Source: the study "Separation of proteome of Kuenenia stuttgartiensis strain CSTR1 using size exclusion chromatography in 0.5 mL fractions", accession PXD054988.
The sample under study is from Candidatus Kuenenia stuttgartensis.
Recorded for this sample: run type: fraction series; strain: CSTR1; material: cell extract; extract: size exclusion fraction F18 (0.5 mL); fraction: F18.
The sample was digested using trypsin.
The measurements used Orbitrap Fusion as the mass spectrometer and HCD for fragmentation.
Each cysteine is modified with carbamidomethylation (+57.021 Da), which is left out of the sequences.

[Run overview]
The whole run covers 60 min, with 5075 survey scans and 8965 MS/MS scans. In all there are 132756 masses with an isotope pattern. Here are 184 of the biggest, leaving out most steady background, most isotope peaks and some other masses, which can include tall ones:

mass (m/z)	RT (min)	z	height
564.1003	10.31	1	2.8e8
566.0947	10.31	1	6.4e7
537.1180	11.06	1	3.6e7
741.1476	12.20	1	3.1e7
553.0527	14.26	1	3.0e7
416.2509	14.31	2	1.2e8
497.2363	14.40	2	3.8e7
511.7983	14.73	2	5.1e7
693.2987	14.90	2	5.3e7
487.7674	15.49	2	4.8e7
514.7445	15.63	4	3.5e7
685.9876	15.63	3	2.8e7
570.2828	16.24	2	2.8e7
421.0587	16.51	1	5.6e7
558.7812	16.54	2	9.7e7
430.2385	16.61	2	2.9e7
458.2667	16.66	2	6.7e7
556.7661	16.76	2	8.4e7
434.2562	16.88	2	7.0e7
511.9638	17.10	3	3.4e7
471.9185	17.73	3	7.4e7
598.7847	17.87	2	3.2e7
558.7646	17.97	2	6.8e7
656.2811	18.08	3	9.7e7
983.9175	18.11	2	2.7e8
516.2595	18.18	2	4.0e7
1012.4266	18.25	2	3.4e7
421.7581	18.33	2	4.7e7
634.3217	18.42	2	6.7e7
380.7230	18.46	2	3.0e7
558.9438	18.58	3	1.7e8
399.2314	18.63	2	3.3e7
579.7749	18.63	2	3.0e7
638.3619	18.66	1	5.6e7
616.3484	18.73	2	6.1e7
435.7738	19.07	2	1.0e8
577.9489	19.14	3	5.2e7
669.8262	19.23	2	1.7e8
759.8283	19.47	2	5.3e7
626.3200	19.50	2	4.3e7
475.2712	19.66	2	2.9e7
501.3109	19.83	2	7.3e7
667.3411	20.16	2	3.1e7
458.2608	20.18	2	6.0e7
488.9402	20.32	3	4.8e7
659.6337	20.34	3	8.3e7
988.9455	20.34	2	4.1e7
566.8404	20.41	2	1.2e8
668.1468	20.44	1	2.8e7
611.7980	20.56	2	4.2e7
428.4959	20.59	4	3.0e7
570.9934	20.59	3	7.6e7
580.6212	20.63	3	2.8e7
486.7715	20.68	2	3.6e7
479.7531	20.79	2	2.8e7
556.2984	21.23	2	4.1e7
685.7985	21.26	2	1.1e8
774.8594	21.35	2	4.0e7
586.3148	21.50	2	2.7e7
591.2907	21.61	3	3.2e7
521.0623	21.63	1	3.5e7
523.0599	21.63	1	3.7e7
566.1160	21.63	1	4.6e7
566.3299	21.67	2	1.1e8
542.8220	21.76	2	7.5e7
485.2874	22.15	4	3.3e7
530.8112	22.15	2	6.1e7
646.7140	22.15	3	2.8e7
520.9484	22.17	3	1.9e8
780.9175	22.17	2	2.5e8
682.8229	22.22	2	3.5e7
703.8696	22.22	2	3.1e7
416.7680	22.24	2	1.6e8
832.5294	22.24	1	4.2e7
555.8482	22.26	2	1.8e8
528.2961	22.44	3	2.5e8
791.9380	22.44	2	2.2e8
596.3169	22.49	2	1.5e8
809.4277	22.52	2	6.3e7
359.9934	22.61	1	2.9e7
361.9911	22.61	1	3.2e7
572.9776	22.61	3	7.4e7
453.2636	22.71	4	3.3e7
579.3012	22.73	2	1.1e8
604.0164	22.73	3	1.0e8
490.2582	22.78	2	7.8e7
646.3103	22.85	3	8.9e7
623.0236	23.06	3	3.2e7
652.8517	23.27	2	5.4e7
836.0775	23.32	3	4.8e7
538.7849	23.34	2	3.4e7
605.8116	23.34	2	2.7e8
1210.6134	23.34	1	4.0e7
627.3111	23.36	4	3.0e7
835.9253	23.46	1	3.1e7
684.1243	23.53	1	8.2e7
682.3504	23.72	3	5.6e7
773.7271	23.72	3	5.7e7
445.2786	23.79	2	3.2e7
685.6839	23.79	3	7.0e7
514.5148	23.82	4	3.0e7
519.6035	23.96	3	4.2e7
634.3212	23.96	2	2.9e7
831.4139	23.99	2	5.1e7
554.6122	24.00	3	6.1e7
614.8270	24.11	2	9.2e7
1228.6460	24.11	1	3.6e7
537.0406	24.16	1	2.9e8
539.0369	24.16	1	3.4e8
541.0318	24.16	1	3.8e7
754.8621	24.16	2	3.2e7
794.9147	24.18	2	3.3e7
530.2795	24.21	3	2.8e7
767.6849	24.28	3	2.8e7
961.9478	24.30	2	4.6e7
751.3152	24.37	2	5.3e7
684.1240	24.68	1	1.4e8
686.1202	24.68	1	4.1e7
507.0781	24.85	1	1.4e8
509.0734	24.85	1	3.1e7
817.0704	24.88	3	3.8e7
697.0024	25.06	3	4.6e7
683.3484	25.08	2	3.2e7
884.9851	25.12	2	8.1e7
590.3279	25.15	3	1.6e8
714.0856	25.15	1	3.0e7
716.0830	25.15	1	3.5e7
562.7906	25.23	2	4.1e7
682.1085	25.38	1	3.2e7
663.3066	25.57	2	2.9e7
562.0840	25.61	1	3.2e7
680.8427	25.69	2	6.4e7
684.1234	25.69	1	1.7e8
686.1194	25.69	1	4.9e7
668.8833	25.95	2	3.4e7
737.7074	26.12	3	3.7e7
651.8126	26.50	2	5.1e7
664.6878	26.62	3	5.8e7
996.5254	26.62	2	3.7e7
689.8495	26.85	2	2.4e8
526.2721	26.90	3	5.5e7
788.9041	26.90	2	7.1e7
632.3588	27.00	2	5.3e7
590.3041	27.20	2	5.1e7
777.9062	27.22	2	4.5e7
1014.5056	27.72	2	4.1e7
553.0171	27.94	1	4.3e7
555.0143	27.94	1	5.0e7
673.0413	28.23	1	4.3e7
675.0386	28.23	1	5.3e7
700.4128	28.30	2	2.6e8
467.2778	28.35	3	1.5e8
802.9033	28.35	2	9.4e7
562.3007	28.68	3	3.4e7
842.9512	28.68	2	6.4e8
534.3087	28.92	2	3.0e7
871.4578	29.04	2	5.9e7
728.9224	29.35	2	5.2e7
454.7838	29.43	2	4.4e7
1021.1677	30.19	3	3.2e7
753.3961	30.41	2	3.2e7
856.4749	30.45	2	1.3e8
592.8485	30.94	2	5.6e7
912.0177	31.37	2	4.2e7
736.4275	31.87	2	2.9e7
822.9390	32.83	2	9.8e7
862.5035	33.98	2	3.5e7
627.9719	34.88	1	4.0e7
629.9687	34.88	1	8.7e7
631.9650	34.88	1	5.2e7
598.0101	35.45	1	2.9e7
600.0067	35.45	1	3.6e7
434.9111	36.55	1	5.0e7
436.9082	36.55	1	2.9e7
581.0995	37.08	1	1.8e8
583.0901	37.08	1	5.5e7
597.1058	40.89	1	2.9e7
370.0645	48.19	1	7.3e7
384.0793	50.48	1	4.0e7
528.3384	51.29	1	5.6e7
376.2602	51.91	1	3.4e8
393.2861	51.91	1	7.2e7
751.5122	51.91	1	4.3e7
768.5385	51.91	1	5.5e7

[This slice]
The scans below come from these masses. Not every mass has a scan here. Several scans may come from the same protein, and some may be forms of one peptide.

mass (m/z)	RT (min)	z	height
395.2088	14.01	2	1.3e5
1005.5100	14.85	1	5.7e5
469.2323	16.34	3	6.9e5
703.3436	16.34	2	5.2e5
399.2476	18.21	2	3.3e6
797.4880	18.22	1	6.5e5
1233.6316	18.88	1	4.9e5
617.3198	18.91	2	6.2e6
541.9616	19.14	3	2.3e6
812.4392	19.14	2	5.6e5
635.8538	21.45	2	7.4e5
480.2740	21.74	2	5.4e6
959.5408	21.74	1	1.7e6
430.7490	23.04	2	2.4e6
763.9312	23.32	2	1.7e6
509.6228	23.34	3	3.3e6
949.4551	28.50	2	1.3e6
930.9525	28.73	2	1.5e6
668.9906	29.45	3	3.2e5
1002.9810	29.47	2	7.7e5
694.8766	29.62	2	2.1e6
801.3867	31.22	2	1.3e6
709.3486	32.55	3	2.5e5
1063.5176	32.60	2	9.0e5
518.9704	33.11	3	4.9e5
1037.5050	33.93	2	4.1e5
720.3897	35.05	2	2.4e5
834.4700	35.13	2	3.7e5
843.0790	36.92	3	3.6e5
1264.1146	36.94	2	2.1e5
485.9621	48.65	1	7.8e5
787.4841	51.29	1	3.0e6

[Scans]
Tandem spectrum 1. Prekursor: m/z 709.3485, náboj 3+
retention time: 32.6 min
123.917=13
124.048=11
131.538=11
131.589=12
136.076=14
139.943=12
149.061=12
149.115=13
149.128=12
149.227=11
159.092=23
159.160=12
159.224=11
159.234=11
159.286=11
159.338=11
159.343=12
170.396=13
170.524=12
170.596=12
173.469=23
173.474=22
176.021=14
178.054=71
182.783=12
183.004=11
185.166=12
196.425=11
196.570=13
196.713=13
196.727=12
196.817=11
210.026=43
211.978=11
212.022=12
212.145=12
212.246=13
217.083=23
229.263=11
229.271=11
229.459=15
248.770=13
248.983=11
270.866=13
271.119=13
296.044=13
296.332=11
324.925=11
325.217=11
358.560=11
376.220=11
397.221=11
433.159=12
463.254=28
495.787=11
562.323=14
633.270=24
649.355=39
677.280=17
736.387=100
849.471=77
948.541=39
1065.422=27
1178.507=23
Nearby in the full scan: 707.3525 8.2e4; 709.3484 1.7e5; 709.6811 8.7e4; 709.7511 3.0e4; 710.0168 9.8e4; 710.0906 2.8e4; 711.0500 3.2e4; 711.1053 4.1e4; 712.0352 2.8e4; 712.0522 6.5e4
Peptide call: TDESPFWSDIVISSVSTQK - secure
From: Silmilar to D-aminoacylase (dan, A0A2C9CA15, Kuenenia stuttgartiensis)
Ion assignments: immonium W = 159.09 | b2 = 217.08 | y3 = 376.22 | b4 = 433.16 | y4 = 463.25 | y5 = 562.32 | int. PFWSD = 633.27 | y6 = 649.36 | b6 = 677.28 | y7 = 736.39 | y8 = 849.47 | y9 = 948.54 | b9 = 1065.42 | b10 = 1178.51

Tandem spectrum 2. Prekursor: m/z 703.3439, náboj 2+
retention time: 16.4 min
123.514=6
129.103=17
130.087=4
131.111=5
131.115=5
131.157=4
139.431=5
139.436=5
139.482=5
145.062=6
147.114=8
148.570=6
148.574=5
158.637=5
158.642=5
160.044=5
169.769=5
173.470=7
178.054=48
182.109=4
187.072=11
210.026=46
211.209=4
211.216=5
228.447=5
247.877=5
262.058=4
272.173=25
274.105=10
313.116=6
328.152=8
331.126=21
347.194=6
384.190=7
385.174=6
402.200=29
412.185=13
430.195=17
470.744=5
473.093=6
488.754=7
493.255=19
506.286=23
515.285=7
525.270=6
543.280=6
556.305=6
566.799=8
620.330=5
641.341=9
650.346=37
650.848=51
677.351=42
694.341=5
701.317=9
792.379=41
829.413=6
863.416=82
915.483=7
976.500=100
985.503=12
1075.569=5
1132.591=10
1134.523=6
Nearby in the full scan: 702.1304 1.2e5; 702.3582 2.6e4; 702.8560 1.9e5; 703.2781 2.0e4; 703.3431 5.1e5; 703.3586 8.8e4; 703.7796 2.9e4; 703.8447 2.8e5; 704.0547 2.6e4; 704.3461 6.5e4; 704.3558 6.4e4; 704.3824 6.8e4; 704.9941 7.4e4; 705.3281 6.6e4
Peptide call: SGEGVLADGNPHPR - secure
From: Silmilar to D-aminoacylase (dan, A0A2C9CA15, Kuenenia stuttgartiensis)
Ion assignments: b2 = 145.06 | int. GE = 187.07 | y2 = 272.17 | b3 = 274.11 | b4-18 = 313.12 | b4 = 331.13 | a5 = 402.20 | b5-18 = 412.19 | b5 = 430.20 | y9^2 = 488.75 | y4 = 506.29 | a6 = 515.29 | b6-18 = 525.27 | b6 = 543.28 | y11^2 = 566.80 | y5 = 620.33 | y6 = 677.35 | parent-18^2 = 694.34 | y7 = 792.38 | y8 = 863.42 | y9 = 976.50 | y10 = 1075.57 | y11 = 1132.59 | b12 = 1134.52

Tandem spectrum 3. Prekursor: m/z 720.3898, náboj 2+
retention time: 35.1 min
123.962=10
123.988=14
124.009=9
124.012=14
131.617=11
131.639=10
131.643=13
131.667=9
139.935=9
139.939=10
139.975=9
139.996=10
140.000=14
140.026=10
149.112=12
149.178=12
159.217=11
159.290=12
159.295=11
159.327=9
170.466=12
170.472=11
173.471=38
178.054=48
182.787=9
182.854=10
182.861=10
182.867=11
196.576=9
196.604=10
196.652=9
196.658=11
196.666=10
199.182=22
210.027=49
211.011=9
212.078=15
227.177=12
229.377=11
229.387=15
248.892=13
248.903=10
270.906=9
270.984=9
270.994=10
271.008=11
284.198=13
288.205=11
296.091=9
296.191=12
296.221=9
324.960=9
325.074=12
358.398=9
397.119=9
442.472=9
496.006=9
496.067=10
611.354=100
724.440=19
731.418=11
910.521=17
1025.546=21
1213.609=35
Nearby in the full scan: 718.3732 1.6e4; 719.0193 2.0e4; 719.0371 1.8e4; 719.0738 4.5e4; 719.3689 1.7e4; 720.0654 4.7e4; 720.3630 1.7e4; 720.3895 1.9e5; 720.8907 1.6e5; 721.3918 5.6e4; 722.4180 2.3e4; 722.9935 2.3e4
Peptide call: ILGMDWIPPELR - secure
From: DNA polymerase beta (polX, Q1Q353, Kuenenia stuttgartiensis)
Ion assignments: a2 = 199.18 | b2 = 227.18 | b3 = 284.20 | y2 = 288.21 | y5 = 611.35 | y6 = 724.44 | y7 = 910.52 | y8 = 1025.55 | y10 = 1213.61

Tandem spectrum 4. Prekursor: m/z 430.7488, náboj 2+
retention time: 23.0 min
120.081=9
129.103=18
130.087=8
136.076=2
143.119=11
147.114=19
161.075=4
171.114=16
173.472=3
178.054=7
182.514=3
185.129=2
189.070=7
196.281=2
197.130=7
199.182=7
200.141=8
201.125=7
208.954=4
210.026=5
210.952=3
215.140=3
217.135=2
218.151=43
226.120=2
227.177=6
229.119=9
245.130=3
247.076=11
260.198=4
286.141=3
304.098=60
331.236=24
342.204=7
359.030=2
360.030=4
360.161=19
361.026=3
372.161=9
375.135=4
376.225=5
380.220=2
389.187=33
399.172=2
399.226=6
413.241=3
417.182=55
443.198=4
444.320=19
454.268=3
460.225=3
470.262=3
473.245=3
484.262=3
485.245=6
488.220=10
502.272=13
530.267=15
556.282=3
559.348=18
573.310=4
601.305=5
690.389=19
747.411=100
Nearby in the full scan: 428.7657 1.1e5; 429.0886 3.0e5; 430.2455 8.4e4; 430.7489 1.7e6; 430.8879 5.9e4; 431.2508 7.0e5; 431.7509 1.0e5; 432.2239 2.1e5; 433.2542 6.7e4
Peptide call: IGMDLIAK - secure
From: Chaperonin GroEL (groEL, Q1PY41, Kuenenia stuttgartiensis)
Ion assignments: y1-18 = 129.10 | y1-17 = 130.09 | a2 = 143.12 | y1 = 147.11 | int. GM-28 = 161.08 | b2 = 171.11 | int. IA = 185.13 | int. GM = 189.07 | int. LI-28 = 199.18 | y2-18 = 200.14 | y2-17 = 201.13 | y2 = 218.15 | int. LI = 227.18 | int. DL = 229.12 | int. MD = 247.08 | int. GMD = 304.10 | y3 = 331.24 | int. DLI = 342.20 | int. MDL = 360.16 | a4 = 389.19 | b4-18 = 399.17 | int. DLIA = 413.24 | b4 = 417.18 | y4 = 444.32 | int. MDLI = 473.25 | a5 = 502.27 | b5 = 530.27 | y5 = 559.35 | y6 = 690.39 | y7 = 747.41

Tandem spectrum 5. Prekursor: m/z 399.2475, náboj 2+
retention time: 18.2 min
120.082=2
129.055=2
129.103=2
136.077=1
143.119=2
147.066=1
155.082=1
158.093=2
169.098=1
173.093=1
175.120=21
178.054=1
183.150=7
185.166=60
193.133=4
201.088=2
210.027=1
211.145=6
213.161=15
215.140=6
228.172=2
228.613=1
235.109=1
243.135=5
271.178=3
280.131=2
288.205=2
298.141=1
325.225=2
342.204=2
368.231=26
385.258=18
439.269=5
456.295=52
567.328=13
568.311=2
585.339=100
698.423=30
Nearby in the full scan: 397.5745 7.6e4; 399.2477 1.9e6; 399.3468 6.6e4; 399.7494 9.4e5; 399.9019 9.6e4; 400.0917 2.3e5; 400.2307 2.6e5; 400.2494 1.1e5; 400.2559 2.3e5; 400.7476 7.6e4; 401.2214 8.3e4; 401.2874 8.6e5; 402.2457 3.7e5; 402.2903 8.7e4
Peptide call: VLEAPLR - secure
From: Chaperonin GroEL (groEL, Q1PY41, Kuenenia stuttgartiensis)
Ion assignments: y1-17 = 158.09 | int. AP = 169.10 | int. EA-28 = 173.09 | y1 = 175.12 | int. PL-28 = 183.15 | a2 = 185.17 | int. EA = 201.09 | int. PL = 211.15 | b2 = 213.16 | int. LE-28 = 215.14 | int. LE = 243.14 | y2-17 = 271.18 | int. EAP-18 = 280.13 | y2 = 288.21 | int. EAP = 298.14 | b3 = 342.20 | y3-17 = 368.23 | y3 = 385.26 | y4-17 = 439.27 | y4 = 456.30 | y5-18 = 567.33 | y5-17 = 568.31 | y5 = 585.34 | y6 = 698.42

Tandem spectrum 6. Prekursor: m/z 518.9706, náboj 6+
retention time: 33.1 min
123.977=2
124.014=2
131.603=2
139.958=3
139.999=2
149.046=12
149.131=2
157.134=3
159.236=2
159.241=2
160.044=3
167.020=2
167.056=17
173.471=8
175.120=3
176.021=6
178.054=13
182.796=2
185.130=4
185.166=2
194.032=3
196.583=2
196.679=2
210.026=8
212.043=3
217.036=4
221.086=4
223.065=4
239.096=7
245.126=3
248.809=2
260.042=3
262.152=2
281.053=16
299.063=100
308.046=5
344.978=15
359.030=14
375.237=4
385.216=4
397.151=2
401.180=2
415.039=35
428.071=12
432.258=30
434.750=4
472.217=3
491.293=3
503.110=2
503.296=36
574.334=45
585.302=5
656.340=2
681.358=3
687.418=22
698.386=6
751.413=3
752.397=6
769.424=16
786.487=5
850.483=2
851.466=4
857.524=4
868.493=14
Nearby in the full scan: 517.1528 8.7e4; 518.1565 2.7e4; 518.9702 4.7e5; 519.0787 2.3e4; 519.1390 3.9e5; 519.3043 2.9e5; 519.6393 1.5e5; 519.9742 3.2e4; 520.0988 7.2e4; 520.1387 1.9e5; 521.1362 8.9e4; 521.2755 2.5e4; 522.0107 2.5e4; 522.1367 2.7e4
Peptide call: unidentified

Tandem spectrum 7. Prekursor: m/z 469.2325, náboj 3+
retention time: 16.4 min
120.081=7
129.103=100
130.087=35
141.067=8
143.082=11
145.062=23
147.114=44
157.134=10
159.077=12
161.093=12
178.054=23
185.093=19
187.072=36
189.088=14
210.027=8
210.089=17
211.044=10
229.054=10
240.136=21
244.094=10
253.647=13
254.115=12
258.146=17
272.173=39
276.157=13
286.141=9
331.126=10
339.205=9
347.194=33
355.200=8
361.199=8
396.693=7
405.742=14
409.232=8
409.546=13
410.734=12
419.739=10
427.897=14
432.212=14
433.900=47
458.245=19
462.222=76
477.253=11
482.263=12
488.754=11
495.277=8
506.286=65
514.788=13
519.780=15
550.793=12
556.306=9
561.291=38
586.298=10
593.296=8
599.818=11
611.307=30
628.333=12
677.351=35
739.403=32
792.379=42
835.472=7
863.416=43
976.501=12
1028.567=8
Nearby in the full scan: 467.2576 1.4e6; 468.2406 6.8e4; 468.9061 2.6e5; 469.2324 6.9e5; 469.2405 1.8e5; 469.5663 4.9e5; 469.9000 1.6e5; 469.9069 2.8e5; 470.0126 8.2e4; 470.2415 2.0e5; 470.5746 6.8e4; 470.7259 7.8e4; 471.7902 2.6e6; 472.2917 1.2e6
Same neutral mass as scan 2, in a different charge state and at about the same time. Recurring here: that scan's b4, y2, y4, y6, y7, y8, y9 and y9^2.
Peptide call: SGEGVLADGNPHPR - secure
From: Silmilar to D-aminoacylase (dan, A0A2C9CA15, Kuenenia stuttgartiensis)
Ion assignments: b2 = 145.06 | int. GEG = 244.09 | y4^2 = 253.65 | y2 = 272.17 | int. EGV = 286.14 | b4 = 331.13 | y7^2 = 396.69 | y3 = 409.23 | y8^2 = 432.21 | y9^2 = 488.75 | y4 = 506.29 | y6 = 677.35 | y7 = 792.38 | y8 = 863.42 | y9 = 976.50

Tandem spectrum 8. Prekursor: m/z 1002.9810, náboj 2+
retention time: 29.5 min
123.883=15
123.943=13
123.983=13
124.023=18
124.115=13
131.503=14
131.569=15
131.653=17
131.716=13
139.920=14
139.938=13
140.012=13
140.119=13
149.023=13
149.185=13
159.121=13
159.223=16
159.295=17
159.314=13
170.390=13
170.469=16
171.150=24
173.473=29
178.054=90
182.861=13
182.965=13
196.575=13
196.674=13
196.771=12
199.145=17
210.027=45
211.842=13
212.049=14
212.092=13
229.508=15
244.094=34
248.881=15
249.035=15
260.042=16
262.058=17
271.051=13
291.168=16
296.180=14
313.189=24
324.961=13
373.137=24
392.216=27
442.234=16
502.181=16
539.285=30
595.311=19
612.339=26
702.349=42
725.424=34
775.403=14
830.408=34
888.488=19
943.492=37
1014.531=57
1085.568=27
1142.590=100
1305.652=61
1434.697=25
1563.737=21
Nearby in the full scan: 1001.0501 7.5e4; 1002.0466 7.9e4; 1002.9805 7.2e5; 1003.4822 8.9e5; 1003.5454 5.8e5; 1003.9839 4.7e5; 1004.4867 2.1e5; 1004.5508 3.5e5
Peptide call: VVNEEEYGAALQYFTGSK - secure
From: DNA polymerase beta (polX, Q1Q353, Kuenenia stuttgartiensis)
Ion assignments: a2 = 171.15 | b2 = 199.15 | y3 = 291.17 | b3 = 313.19 | int. NEE = 373.14 | y4 = 392.22 | b4 = 442.23 | int. NEEE = 502.18 | y5 = 539.29 | y6 = 702.35 | y7 = 830.41 | y8 = 943.49 | y9 = 1014.53 | y10 = 1085.57 | y11 = 1142.59 | y12 = 1305.65 | y13 = 1434.70 | y14 = 1563.74

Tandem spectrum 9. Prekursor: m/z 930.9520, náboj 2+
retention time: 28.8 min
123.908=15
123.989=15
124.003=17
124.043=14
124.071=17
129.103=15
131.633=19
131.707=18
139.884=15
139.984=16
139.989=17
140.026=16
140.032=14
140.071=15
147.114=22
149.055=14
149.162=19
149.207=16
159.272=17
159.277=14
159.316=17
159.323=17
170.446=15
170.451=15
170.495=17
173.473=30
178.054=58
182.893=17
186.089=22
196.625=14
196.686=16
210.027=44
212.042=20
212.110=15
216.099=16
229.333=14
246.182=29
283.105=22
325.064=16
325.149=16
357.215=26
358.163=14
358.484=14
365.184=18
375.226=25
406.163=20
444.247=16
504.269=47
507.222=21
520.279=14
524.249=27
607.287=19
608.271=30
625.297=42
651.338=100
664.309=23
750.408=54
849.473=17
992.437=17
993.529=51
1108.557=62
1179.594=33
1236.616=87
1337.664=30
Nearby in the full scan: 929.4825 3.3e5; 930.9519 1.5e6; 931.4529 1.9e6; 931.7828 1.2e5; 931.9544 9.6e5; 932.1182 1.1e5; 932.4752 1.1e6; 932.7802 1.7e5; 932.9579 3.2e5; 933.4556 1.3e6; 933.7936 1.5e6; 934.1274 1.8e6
Peptide call: [Gln->pyro-Glu]-QIANNTGADGSVVFEEVK - secure
From: Chaperonin GroEL (groEL, Q1PY41, Kuenenia stuttgartiensis)
Ion assignments: y1-18 = 129.10 | y1 = 147.11 | int. AN = 186.09 | int. NT = 216.10 | y2 = 246.18 | y3-18 = 357.22 | int. EEV = 358.16 | y3 = 375.23 | int. FEE = 406.16 | y4 = 504.27 | b5-17 = 507.22 | b5 = 524.25 | b6-18 = 607.29 | b6-17 = 608.27 | b6 = 625.30 | y5 = 651.34 | b7-18 = 664.31 | y6 = 750.41 | y7 = 849.47 | y9 = 993.53 | y10 = 1108.56 | y11 = 1179.59 | y12 = 1236.62 | y13 = 1337.66

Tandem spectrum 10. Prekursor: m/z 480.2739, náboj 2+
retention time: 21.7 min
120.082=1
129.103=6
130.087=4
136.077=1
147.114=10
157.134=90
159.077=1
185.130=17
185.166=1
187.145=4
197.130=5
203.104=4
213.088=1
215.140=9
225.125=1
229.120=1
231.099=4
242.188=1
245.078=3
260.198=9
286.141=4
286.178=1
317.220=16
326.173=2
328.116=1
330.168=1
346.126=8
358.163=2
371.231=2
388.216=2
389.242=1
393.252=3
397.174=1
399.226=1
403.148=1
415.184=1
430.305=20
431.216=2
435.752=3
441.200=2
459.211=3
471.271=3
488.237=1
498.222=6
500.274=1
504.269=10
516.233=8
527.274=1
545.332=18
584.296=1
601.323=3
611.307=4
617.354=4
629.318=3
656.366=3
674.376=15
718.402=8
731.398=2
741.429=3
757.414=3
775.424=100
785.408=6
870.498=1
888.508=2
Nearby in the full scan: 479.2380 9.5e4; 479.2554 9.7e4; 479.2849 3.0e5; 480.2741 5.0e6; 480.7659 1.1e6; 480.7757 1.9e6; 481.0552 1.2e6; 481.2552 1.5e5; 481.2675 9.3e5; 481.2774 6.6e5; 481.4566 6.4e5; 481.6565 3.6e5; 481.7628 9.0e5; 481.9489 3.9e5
Peptide call: AITEDLGLK - secure
From: Chaperonin GroEL (groEL, Q1PY41, Kuenenia stuttgartiensis)
Ion assignments: y1-18 = 129.10 | y1-17 = 130.09 | y1 = 147.11 | a2 = 157.13 | b2 = 185.13 | int. IT-28 = 187.15 | int. IT-18 = 197.13 | int. TE-28 = 203.10 | int. TE-18 = 213.09 | int. IT = 215.14 | int. DL = 229.12 | int. TE = 231.10 | y2-18 = 242.19 | int. ED = 245.08 | y2 = 260.20 | int. DLG = 286.14 | b3 = 286.18 | y3 = 317.22 | int. TED-18 = 328.12 | int. TED = 346.13 | int. EDL = 358.16 | y7^2 = 388.22 | int. DLGL = 399.23 | int. EDLG = 415.18 | y4 = 430.31 | y8-18^2 = 435.75 | int. ITED = 459.21 | parent-18^2 = 471.27 | y5 = 545.33 | y6-18 = 656.37 | y6 = 674.38 | y7-18 = 757.41 | y7 = 775.42 | y8-18 = 870.50 | y8 = 888.51
Looks chimeric with: ELTIDEIK (2+, m/z 480.77): y3 = 389.24 | y4 = 504.27 | y5 = 617.35 | y6 = 718.40

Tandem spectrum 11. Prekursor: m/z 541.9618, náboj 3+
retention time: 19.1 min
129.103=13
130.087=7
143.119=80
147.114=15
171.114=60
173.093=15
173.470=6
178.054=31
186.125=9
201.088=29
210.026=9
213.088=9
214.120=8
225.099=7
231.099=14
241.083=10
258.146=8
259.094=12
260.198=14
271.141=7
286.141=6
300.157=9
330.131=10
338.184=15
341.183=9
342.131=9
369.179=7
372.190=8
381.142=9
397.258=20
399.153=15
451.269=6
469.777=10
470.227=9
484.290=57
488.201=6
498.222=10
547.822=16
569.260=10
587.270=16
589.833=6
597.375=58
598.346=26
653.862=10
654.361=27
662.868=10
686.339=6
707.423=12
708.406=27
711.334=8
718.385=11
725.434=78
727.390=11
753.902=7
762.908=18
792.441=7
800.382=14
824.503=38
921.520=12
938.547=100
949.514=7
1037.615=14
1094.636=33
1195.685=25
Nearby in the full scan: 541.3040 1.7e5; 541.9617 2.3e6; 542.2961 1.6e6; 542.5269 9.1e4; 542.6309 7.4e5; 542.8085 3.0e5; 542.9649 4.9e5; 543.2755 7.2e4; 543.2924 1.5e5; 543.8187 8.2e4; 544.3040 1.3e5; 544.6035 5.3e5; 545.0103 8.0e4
Peptide call: VAEETGVNVQISHIK - secure
From: Silmilar to D-aminoacylase (dan, A0A2C9CA15, Kuenenia stuttgartiensis)
Ion assignments: y1-18 = 129.10 | y1-17 = 130.09 | a2 = 143.12 | y1 = 147.11 | b2 = 171.11 | int. AE-28 = 173.09 | int. VN-28 = 186.13 | int. AE = 201.09 | int. ET-18 = 213.09 | int. VN = 214.12 | int. SH = 225.10 | int. ET = 231.10 | int. EE-18 = 241.08 | int. TGV = 258.15 | int. EE = 259.09 | y2 = 260.20 | int. GVN = 271.14 | b3 = 300.16 | int. AEE = 330.13 | int. ISH = 338.18 | int. TGVN = 372.19 | y3 = 397.26 | int. ISHI = 451.27 | y8^2 = 469.78 | y4 = 484.29 | y10^2 = 547.82 | b6-18 = 569.26 | b6 = 587.27 | y11-17^2 = 589.83 | y5 = 597.38 | y11^2 = 598.35 | y12-18^2 = 653.86 | y12-17^2 = 654.36 | y12^2 = 662.87 | b7 = 686.34 | y6-18 = 707.42 | y6-17 = 708.41 | y13-18^2 = 718.39 | y6 = 725.43 | y13^2 = 727.39 | y14-18^2 = 753.90 | y14^2 = 762.91 | b8 = 800.38 | y7 = 824.50 | y8-17 = 921.52 | y8 = 938.55 | y9 = 1037.62 | y10 = 1094.64 | y11 = 1195.69

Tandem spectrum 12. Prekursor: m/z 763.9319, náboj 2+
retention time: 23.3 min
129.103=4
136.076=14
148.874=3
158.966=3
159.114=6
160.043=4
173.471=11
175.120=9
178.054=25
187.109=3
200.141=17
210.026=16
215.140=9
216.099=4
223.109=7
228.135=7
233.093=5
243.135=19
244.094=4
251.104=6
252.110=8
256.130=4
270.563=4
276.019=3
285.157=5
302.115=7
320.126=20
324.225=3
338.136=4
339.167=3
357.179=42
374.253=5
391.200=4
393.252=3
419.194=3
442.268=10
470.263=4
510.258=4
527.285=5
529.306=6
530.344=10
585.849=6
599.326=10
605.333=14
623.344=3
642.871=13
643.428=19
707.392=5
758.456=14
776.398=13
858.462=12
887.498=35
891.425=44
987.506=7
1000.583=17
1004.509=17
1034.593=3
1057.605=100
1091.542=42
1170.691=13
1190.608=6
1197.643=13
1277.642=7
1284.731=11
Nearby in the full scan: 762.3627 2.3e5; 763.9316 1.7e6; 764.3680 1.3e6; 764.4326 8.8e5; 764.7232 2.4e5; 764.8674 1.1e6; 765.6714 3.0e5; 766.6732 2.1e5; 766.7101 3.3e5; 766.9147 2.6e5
Peptide call: LENIGIEDLGVAKR - secure
From: Chaperonin GroEL (groEL, Q1PY41, Kuenenia stuttgartiensis)
Ion assignments: y1 = 175.12 | int. AK = 200.14 | a2 = 215.14 | int. EN-28 = 216.10 | int. NI = 228.14 | b2 = 243.14 | int. EN = 244.09 | int. NIG = 285.16 | b3-18 = 339.17 | b3 = 357.18 | y3 = 374.25 | a4 = 442.27 | b4 = 470.26 | b5-17 = 510.26 | b5 = 527.29 | y10^2 = 529.31 | y5 = 530.34 | y11^2 = 585.85 | b6-17 = 623.34 | y12^2 = 642.87 | y6 = 643.43 | y13^2 = 707.39 | y7 = 758.46 | y8 = 887.50 | y9 = 1000.58 | y10 = 1057.61 | y11 = 1170.69 | y12 = 1284.73

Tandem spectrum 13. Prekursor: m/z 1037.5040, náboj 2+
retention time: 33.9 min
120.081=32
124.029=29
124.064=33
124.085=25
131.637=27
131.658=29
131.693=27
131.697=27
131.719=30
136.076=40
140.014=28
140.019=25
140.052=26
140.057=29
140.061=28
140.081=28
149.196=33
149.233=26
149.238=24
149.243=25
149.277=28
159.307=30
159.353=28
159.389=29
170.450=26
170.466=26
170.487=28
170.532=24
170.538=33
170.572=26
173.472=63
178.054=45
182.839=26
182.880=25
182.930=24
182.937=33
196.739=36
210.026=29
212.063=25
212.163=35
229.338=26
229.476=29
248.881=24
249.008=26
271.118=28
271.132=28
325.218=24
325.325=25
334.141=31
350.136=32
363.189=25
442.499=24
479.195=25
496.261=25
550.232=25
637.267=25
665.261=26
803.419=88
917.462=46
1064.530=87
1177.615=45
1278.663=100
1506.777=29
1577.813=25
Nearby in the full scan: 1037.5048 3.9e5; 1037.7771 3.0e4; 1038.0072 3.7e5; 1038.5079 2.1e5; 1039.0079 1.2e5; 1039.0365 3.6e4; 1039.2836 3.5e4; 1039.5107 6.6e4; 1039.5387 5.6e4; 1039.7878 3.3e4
Peptide call: EGYFADITIFNPETITDK - secure
From: Silmilar to D-aminoacylase (dan, A0A2C9CA15, Kuenenia stuttgartiensis)
Ion assignments: immonium F = 120.08 | immonium Y = 136.08 | int. FAD = 334.14 | b3 = 350.14 | y3 = 363.19 | b4-18 = 479.20 | b5-18 = 550.23 | b6-18 = 665.26 | y7 = 803.42 | y8 = 917.46 | y9 = 1064.53 | y10 = 1177.62 | y11 = 1278.66 | y13 = 1506.78 | y14 = 1577.81

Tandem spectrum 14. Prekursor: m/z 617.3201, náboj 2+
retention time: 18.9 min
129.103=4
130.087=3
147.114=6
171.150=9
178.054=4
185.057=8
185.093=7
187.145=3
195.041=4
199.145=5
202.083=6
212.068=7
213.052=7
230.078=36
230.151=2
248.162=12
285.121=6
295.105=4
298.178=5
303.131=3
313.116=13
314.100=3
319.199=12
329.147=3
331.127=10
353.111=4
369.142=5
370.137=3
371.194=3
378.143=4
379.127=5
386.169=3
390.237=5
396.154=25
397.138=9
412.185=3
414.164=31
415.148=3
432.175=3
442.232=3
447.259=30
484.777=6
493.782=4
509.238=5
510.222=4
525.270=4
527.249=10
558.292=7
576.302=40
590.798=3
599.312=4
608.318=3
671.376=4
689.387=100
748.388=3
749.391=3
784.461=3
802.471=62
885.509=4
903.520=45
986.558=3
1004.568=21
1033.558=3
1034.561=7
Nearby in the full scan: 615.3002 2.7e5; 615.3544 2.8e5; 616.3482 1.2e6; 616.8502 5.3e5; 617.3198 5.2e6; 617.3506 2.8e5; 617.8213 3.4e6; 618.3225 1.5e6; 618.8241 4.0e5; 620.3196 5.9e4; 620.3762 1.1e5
Peptide call: DNTTIIEGAATK - secure
From: Chaperonin GroEL (groEL, Q1PY41, Kuenenia stuttgartiensis)
Ion assignments: y1-18 = 129.10 | y1-17 = 130.09 | y1 = 147.11 | a2 = 202.08 | b2-18 = 212.07 | b2-17 = 213.05 | b2 = 230.08 | y2-18 = 230.15 | y2 = 248.16 | a3 = 303.13 | b3-18 = 313.12 | b3-17 = 314.10 | y3 = 319.20 | int. EGAA = 329.15 | b3 = 331.13 | int. IEGA = 371.19 | y4 = 390.24 | b4-18 = 414.16 | b4-17 = 415.15 | b4 = 432.18 | y5 = 447.26 | y10-18^2 = 493.78 | b5-18 = 527.25 | y6-18 = 558.29 | y6 = 576.30 | parent-18^2 = 608.32 | y7-18 = 671.38 | y7 = 689.39 | y8-18 = 784.46 | y8 = 802.47 | y9-18 = 885.51 | y9 = 903.52 | y10-18 = 986.56 | y10 = 1004.57

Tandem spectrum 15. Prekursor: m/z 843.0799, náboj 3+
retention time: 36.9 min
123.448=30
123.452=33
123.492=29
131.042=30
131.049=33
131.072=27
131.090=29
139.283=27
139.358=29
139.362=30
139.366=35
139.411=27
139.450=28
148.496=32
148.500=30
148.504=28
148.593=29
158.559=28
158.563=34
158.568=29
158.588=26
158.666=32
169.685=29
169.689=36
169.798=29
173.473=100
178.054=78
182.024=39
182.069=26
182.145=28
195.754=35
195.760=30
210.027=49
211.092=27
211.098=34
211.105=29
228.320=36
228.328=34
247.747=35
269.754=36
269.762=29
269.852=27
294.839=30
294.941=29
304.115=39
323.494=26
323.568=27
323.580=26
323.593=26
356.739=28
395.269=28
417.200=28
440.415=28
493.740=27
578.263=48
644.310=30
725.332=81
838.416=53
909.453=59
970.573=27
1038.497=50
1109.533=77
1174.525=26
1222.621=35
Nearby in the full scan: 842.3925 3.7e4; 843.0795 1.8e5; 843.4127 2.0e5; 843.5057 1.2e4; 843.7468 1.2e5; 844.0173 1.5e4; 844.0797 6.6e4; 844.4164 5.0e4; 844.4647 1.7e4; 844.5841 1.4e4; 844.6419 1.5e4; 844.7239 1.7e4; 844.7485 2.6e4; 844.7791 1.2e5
Peptide call: TSDIAGDGTTTATILAEAIFNEGMK - probable
From: Chaperonin GroEL (groEL, Q1PY41, Kuenenia stuttgartiensis)
Ion assignments: b3 = 304.12 | b4 = 417.20 | y5 = 578.26 | y6 = 725.33 | y7 = 838.42 | y8 = 909.45 | y9 = 1038.50 | y10 = 1109.53 | b13-18 = 1174.53 | y11 = 1222.62

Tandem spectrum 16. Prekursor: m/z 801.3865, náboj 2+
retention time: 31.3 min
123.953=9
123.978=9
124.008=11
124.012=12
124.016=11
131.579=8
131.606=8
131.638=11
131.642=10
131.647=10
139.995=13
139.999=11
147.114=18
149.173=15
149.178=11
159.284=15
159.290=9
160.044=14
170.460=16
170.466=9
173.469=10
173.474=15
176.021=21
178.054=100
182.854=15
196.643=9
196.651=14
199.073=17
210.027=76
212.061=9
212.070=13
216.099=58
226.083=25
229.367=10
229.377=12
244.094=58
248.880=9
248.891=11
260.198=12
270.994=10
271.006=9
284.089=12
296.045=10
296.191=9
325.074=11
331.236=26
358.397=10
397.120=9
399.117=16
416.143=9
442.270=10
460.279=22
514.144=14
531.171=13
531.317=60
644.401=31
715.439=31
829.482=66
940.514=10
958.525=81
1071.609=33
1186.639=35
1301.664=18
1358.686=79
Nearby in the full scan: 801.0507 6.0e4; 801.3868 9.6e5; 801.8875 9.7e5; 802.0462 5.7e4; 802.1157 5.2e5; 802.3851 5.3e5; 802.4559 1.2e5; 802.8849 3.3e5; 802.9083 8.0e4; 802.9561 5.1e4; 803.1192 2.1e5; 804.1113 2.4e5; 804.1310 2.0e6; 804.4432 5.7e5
Peptide call: NEGDDLENAIAEAIK - secure
From: Silmilar to D-aminoacylase (dan, A0A2C9CA15, Kuenenia stuttgartiensis)
Ion assignments: y1 = 147.11 | a2 = 216.10 | b2-18 = 226.08 | b2 = 244.09 | y2 = 260.20 | b3-17 = 284.09 | y3 = 331.24 | b4-17 = 399.12 | b4 = 416.14 | y4-18 = 442.27 | y4 = 460.28 | b5-17 = 514.14 | b5 = 531.17 | y5 = 531.32 | y6 = 644.40 | y7 = 715.44 | y8 = 829.48 | y9-18 = 940.51 | y9 = 958.53 | y10 = 1071.61 | y11 = 1186.64 | y12 = 1301.66 | y13 = 1358.69

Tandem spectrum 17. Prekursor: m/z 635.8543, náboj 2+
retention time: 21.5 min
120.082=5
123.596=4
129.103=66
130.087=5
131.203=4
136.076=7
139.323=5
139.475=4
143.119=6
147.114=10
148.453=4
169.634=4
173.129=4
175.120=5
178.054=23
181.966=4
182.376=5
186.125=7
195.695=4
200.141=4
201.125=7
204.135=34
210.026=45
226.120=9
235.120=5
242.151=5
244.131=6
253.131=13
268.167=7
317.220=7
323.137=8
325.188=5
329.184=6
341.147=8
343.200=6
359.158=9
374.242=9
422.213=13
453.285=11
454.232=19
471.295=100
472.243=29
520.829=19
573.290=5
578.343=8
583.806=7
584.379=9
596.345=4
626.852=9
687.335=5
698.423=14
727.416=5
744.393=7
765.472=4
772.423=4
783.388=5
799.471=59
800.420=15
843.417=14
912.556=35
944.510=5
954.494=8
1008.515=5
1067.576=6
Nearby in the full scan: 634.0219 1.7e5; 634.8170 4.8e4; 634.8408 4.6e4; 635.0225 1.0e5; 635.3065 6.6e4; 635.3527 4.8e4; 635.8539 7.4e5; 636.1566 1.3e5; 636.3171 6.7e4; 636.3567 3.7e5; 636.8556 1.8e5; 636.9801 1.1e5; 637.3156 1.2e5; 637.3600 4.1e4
Peptide call: DDKLTNIPGIGK - secure
From: DNA polymerase beta (polX, Q1Q353, Kuenenia stuttgartiensis)
Ion assignments: y1-18 = 129.10 | y1-17 = 130.09 | y1 = 147.11 | y2-18 = 186.13 | y2 = 204.14 | int. DK = 244.13 | int. IPG = 268.17 | y3 = 317.22 | int. NIP = 325.19 | int. LTN = 329.18 | b3-18 = 341.15 | b3 = 359.16 | y4 = 374.24 | b4-18 = 454.23 | y5 = 471.30 | b4 = 472.24 | y10^2 = 520.83 | b5 = 573.29 | y11^2 = 578.34 | y6 = 584.38 | parent-18^2 = 626.85 | b6 = 687.34 | y7 = 698.42 | a7 = 772.42 | b7-17 = 783.39 | y8 = 799.47 | b7 = 800.42 | y9 = 912.56 | b9 = 954.49 | b10 = 1067.58

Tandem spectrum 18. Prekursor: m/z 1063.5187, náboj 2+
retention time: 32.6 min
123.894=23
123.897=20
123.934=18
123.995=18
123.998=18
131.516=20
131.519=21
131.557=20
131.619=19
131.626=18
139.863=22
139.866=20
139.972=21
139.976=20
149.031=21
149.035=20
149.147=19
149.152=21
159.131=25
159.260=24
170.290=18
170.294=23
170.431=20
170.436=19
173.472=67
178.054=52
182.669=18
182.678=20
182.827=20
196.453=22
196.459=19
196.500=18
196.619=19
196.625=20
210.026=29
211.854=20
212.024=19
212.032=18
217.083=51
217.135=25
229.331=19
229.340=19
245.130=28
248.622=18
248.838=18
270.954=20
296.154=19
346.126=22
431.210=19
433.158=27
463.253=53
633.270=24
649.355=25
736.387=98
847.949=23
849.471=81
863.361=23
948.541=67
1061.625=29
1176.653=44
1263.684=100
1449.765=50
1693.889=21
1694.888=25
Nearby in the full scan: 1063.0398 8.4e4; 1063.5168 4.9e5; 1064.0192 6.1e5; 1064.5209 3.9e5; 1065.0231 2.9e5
The same neutral mass as scan 1, at another charge and at about the same time. Shared peaks include that scan's b2, b4, y4, y6, y7, y8 and y9.
Peptide call: TDESPFWSDIVISSVSTQK - secure
From: Silmilar to D-aminoacylase (dan, A0A2C9CA15, Kuenenia stuttgartiensis)
Ion assignments: b2 = 217.08 | b3 = 346.13 | int. PFW = 431.21 | b4 = 433.16 | y4 = 463.25 | int. PFWSD = 633.27 | y6 = 649.36 | y7 = 736.39 | y8 = 849.47 | b7 = 863.36 | y9 = 948.54 | y10 = 1061.63 | y11 = 1176.65 | y12 = 1263.68 | y13 = 1449.77 | y15 = 1693.89 | y15 isotope = 1694.89

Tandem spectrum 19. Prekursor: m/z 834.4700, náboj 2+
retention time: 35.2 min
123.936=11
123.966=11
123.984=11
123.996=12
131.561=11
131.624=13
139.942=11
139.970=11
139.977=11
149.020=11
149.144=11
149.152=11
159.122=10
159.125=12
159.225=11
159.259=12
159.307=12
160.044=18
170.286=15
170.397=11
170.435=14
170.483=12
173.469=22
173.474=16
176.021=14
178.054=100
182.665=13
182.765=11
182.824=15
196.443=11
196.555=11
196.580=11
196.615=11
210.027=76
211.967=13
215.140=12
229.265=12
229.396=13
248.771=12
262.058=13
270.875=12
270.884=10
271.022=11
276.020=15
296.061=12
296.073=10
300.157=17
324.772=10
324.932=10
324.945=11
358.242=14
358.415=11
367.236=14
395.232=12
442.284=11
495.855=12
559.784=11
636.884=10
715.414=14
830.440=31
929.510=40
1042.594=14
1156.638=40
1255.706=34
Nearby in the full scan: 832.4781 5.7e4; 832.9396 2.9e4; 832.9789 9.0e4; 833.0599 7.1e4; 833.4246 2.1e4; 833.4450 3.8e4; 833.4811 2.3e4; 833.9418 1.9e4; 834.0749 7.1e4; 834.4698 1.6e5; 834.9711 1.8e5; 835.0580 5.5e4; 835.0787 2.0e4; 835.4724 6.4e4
Peptide call: ELGIVNLVDIENAIR - secure
From: DNA polymerase beta (polX, Q1Q353, Kuenenia stuttgartiensis)
Ion assignments: a2 = 215.14 | b3 = 300.16 | b4-18 = 395.23 | y6 = 715.41 | y7 = 830.44 | y8 = 929.51 | y9 = 1042.59 | y10 = 1156.64 | y11 = 1255.71

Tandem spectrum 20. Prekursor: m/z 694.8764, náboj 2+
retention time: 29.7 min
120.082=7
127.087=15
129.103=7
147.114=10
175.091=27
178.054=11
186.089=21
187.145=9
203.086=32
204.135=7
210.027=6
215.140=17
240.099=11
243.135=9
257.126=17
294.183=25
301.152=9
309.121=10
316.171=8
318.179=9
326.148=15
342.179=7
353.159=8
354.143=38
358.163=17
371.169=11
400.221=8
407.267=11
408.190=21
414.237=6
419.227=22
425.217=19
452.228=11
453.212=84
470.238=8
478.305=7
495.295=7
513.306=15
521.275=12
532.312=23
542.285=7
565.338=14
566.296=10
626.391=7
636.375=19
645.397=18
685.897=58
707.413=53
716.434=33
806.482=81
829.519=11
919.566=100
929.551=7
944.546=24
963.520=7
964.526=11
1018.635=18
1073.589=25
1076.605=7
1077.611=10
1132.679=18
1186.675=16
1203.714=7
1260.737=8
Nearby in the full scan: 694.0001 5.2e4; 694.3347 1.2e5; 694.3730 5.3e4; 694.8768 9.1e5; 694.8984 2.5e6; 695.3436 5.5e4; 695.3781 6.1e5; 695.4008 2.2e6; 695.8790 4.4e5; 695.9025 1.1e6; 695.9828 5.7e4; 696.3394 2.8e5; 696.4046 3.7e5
Peptide call: AMLEDIAILTNGK - secure
From: Chaperonin GroEL (groEL, Q1PY41, Kuenenia stuttgartiensis)
Ion assignments: y1-18 = 129.10 | y1 = 147.11 | a2 = 175.09 | b2 = 203.09 | y2 = 204.14 | y3-17 = 301.15 | b3 = 316.17 | y3 = 318.18 | int. LED = 358.16 | y4 = 419.23 | y5 = 532.31 | y6 = 645.40 | y7 = 716.43 | y8 = 829.52 | y9 = 944.55 | y10 = 1073.59 | y11 = 1186.68
Looks chimeric with: QGANVIVAASAIFK (2+, m/z 694.90): b2 = 186.09 | b3 = 257.13 | y2 = 294.18 | b4 = 371.17 | y3 = 407.27 | b5 = 470.24 | y4 = 478.31 | y5 = 565.34 | y6 = 636.38 | y7 = 707.41 | y8 = 806.48 | y9 = 919.57 | y10 = 1018.64 | y11 = 1132.68 | y12 = 1203.71 | y13 = 1260.74

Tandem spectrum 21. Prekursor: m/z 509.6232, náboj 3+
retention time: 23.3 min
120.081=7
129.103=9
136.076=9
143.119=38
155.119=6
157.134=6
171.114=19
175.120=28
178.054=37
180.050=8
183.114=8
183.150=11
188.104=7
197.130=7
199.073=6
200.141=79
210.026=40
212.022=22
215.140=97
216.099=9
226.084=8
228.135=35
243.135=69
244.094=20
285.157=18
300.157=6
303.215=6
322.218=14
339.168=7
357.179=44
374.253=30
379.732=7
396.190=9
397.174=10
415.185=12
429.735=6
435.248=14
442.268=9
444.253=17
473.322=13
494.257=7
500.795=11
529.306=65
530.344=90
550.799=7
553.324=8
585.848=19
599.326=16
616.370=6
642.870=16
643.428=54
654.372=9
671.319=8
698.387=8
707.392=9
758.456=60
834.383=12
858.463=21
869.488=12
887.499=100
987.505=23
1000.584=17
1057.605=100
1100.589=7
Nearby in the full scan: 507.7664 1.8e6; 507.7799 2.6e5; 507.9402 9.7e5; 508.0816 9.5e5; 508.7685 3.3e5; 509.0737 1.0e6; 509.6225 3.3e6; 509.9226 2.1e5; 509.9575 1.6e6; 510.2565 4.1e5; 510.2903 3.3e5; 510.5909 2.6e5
The same neutral mass as scan 12, at another charge and at about the same time. The peaks in common include that scan's y7, y8, y9, y10, y10^2, y11^2, y12^2 and y13^2.
Peptide call: LENIGIEDLGVAKR - secure
From: Chaperonin GroEL (groEL, Q1PY41, Kuenenia stuttgartiensis)
Ion assignments: int. IG-28 = 143.12 | int. IG = 171.11 | y1 = 175.12 | int. AK = 200.14 | a2 = 215.14 | int. EN-28 = 216.10 | int. EN-18 = 226.08 | int. NI = 228.14 | b2 = 243.14 | int. EN = 244.09 | int. NIG = 285.16 | int. GIE = 300.16 | y2 = 303.22 | y6^2 = 322.22 | b3-18 = 339.17 | b3 = 357.18 | y3 = 374.25 | y7^2 = 379.73 | int. GIED = 415.19 | y8-18^2 = 435.25 | y8^2 = 444.25 | y4 = 473.32 | y9^2 = 500.80 | y10^2 = 529.31 | y5 = 530.34 | y11^2 = 585.85 | y12^2 = 642.87 | y6 = 643.43 | y13-18^2 = 698.39 | y13^2 = 707.39 | y7 = 758.46 | y8-18 = 869.49 | y8 = 887.50 | y9 = 1000.58 | y10 = 1057.61

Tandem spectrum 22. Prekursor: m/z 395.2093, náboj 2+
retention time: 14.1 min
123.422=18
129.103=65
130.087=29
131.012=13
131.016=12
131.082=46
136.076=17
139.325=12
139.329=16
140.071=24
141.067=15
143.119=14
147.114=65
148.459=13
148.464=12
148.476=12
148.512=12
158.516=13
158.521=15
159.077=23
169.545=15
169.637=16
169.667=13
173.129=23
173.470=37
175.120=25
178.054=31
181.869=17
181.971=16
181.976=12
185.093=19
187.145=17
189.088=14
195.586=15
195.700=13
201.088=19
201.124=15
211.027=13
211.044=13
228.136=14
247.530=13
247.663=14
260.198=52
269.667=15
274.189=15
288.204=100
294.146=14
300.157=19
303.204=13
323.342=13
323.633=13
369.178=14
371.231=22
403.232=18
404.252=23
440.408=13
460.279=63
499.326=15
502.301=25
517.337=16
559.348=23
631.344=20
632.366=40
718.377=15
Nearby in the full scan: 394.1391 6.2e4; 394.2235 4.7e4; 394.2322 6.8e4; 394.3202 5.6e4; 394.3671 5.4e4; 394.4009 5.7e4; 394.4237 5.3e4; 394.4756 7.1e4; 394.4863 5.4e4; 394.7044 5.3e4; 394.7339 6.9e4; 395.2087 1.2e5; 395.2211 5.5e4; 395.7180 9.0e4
Peptide call: ASEVDIR - probable
From: DNA polymerase beta (polX, Q1Q353, Kuenenia stuttgartiensis)
Ion assignments: a2 = 131.08 | b2-18 = 141.07 | b2 = 159.08 | y1 = 175.12 | y2 = 288.20 | b4-18 = 369.18 | y3 = 403.23 | y4 = 502.30 | y5 = 631.34 | y6 = 718.38

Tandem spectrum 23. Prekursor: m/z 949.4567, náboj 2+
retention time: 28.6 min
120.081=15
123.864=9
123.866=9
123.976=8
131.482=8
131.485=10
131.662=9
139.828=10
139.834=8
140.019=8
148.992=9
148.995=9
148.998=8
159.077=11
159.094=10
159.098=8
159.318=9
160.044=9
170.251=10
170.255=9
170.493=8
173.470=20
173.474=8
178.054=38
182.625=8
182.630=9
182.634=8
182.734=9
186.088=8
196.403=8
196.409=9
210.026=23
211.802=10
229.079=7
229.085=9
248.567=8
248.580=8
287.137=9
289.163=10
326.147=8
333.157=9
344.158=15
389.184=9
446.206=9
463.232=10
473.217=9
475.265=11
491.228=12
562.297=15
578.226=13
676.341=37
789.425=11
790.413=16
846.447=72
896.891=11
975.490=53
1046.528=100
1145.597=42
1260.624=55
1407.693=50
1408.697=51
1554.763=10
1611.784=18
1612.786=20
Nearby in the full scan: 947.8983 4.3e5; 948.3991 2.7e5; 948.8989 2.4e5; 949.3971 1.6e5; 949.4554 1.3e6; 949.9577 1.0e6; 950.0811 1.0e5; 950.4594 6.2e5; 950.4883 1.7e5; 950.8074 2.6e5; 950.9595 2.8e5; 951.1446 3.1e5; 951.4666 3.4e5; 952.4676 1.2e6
Peptide call: SAQGFFDVAEGINSSVNR - secure
From: Silmilar to D-aminoacylase (dan, A0A2C9CA15, Kuenenia stuttgartiensis)
Ion assignments: immonium F = 120.08 | b2 = 159.08 | int. QG = 186.09 | b3 = 287.14 | y2 = 289.16 | b4-18 = 326.15 | int. QGF = 333.16 | b4 = 344.16 | a5 = 463.23 | b5-18 = 473.22 | y4 = 475.27 | b5 = 491.23 | y5 = 562.30 | y6 = 676.34 | y7 = 789.43 | y8 = 846.45 | y9 = 975.49 | y10 = 1046.53 | y11 = 1145.60 | y12 = 1260.62 | y13 = 1407.69 | y13 isotope = 1408.70 | y14 = 1554.76 | y15 = 1611.78 | y15 isotope = 1612.79

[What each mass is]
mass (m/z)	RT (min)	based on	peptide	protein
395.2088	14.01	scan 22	ASEVDIR	polX
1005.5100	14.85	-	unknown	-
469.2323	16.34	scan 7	SGEGVLADGNPHPR	dan
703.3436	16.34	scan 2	SGEGVLADGNPHPR	dan
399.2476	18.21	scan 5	VLEAPLR	groEL
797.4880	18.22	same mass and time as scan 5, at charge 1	VLEAPLR	groEL
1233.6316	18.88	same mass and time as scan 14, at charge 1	DNTTIIEGAATK	groEL
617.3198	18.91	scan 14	DNTTIIEGAATK	groEL
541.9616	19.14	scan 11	VAEETGVNVQISHIK	dan
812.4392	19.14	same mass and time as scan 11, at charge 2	VAEETGVNVQISHIK	dan
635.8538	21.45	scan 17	DDKLTNIPGIGK	polX
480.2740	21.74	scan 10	AITEDLGLK	groEL
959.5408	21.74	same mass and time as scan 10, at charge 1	AITEDLGLK	groEL
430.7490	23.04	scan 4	IGMDLIAK	groEL
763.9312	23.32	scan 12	LENIGIEDLGVAKR	groEL
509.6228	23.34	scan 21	LENIGIEDLGVAKR	groEL
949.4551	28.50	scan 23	SAQGFFDVAEGINSSVNR	dan
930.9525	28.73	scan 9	[Gln->pyro-Glu]-QIANNTGADGSVVFEEVK	groEL
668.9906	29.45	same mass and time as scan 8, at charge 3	VVNEEEYGAALQYFTGSK	polX
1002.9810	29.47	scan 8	VVNEEEYGAALQYFTGSK	polX
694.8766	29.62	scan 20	AMLEDIAILTNGK	groEL
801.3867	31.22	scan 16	NEGDDLENAIAEAIK	dan
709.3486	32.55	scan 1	TDESPFWSDIVISSVSTQK	dan
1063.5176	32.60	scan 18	TDESPFWSDIVISSVSTQK	dan
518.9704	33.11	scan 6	unknown	-
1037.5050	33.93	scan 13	EGYFADITIFNPETITDK	dan
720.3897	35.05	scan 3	ILGMDWIPPELR	polX
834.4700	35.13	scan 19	ELGIVNLVDIENAIR	polX
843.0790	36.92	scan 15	TSDIAGDGTTTATILAEAIFNEGMK	groEL
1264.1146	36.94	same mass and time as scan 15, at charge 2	TSDIAGDGTTTATILAEAIFNEGMK	groEL
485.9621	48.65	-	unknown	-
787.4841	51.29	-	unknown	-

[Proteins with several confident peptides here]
- Scans 1, 2, 7, 11, 13, 16, 18 and 23: 6 peptides of Silmilar to D-aminoacylase (dan, A0A2C9CA15, Kuenenia stuttgartiensis). These scans cover residues 121-138, 219-248, 325-343, 409-422 and 468-485 of its 527 residues.
- Scans 3, 8, 17, 19 and 22: 5 peptides of DNA polymerase beta (polX, Q1Q353, Kuenenia stuttgartiensis). These scans cover residues 50-61, 110-124, 244-261, 301-312 and 409-415 of its 578 residues.
- Scans 4, 5, 9, 10, 12, 14, 15, 20 and 21: 8 peptides of Chaperonin GroEL (groEL, Q1PY41, Kuenenia stuttgartiensis). These scans cover residues 81-105, 287-322, 328-339 and 439-471 of its 539 residues.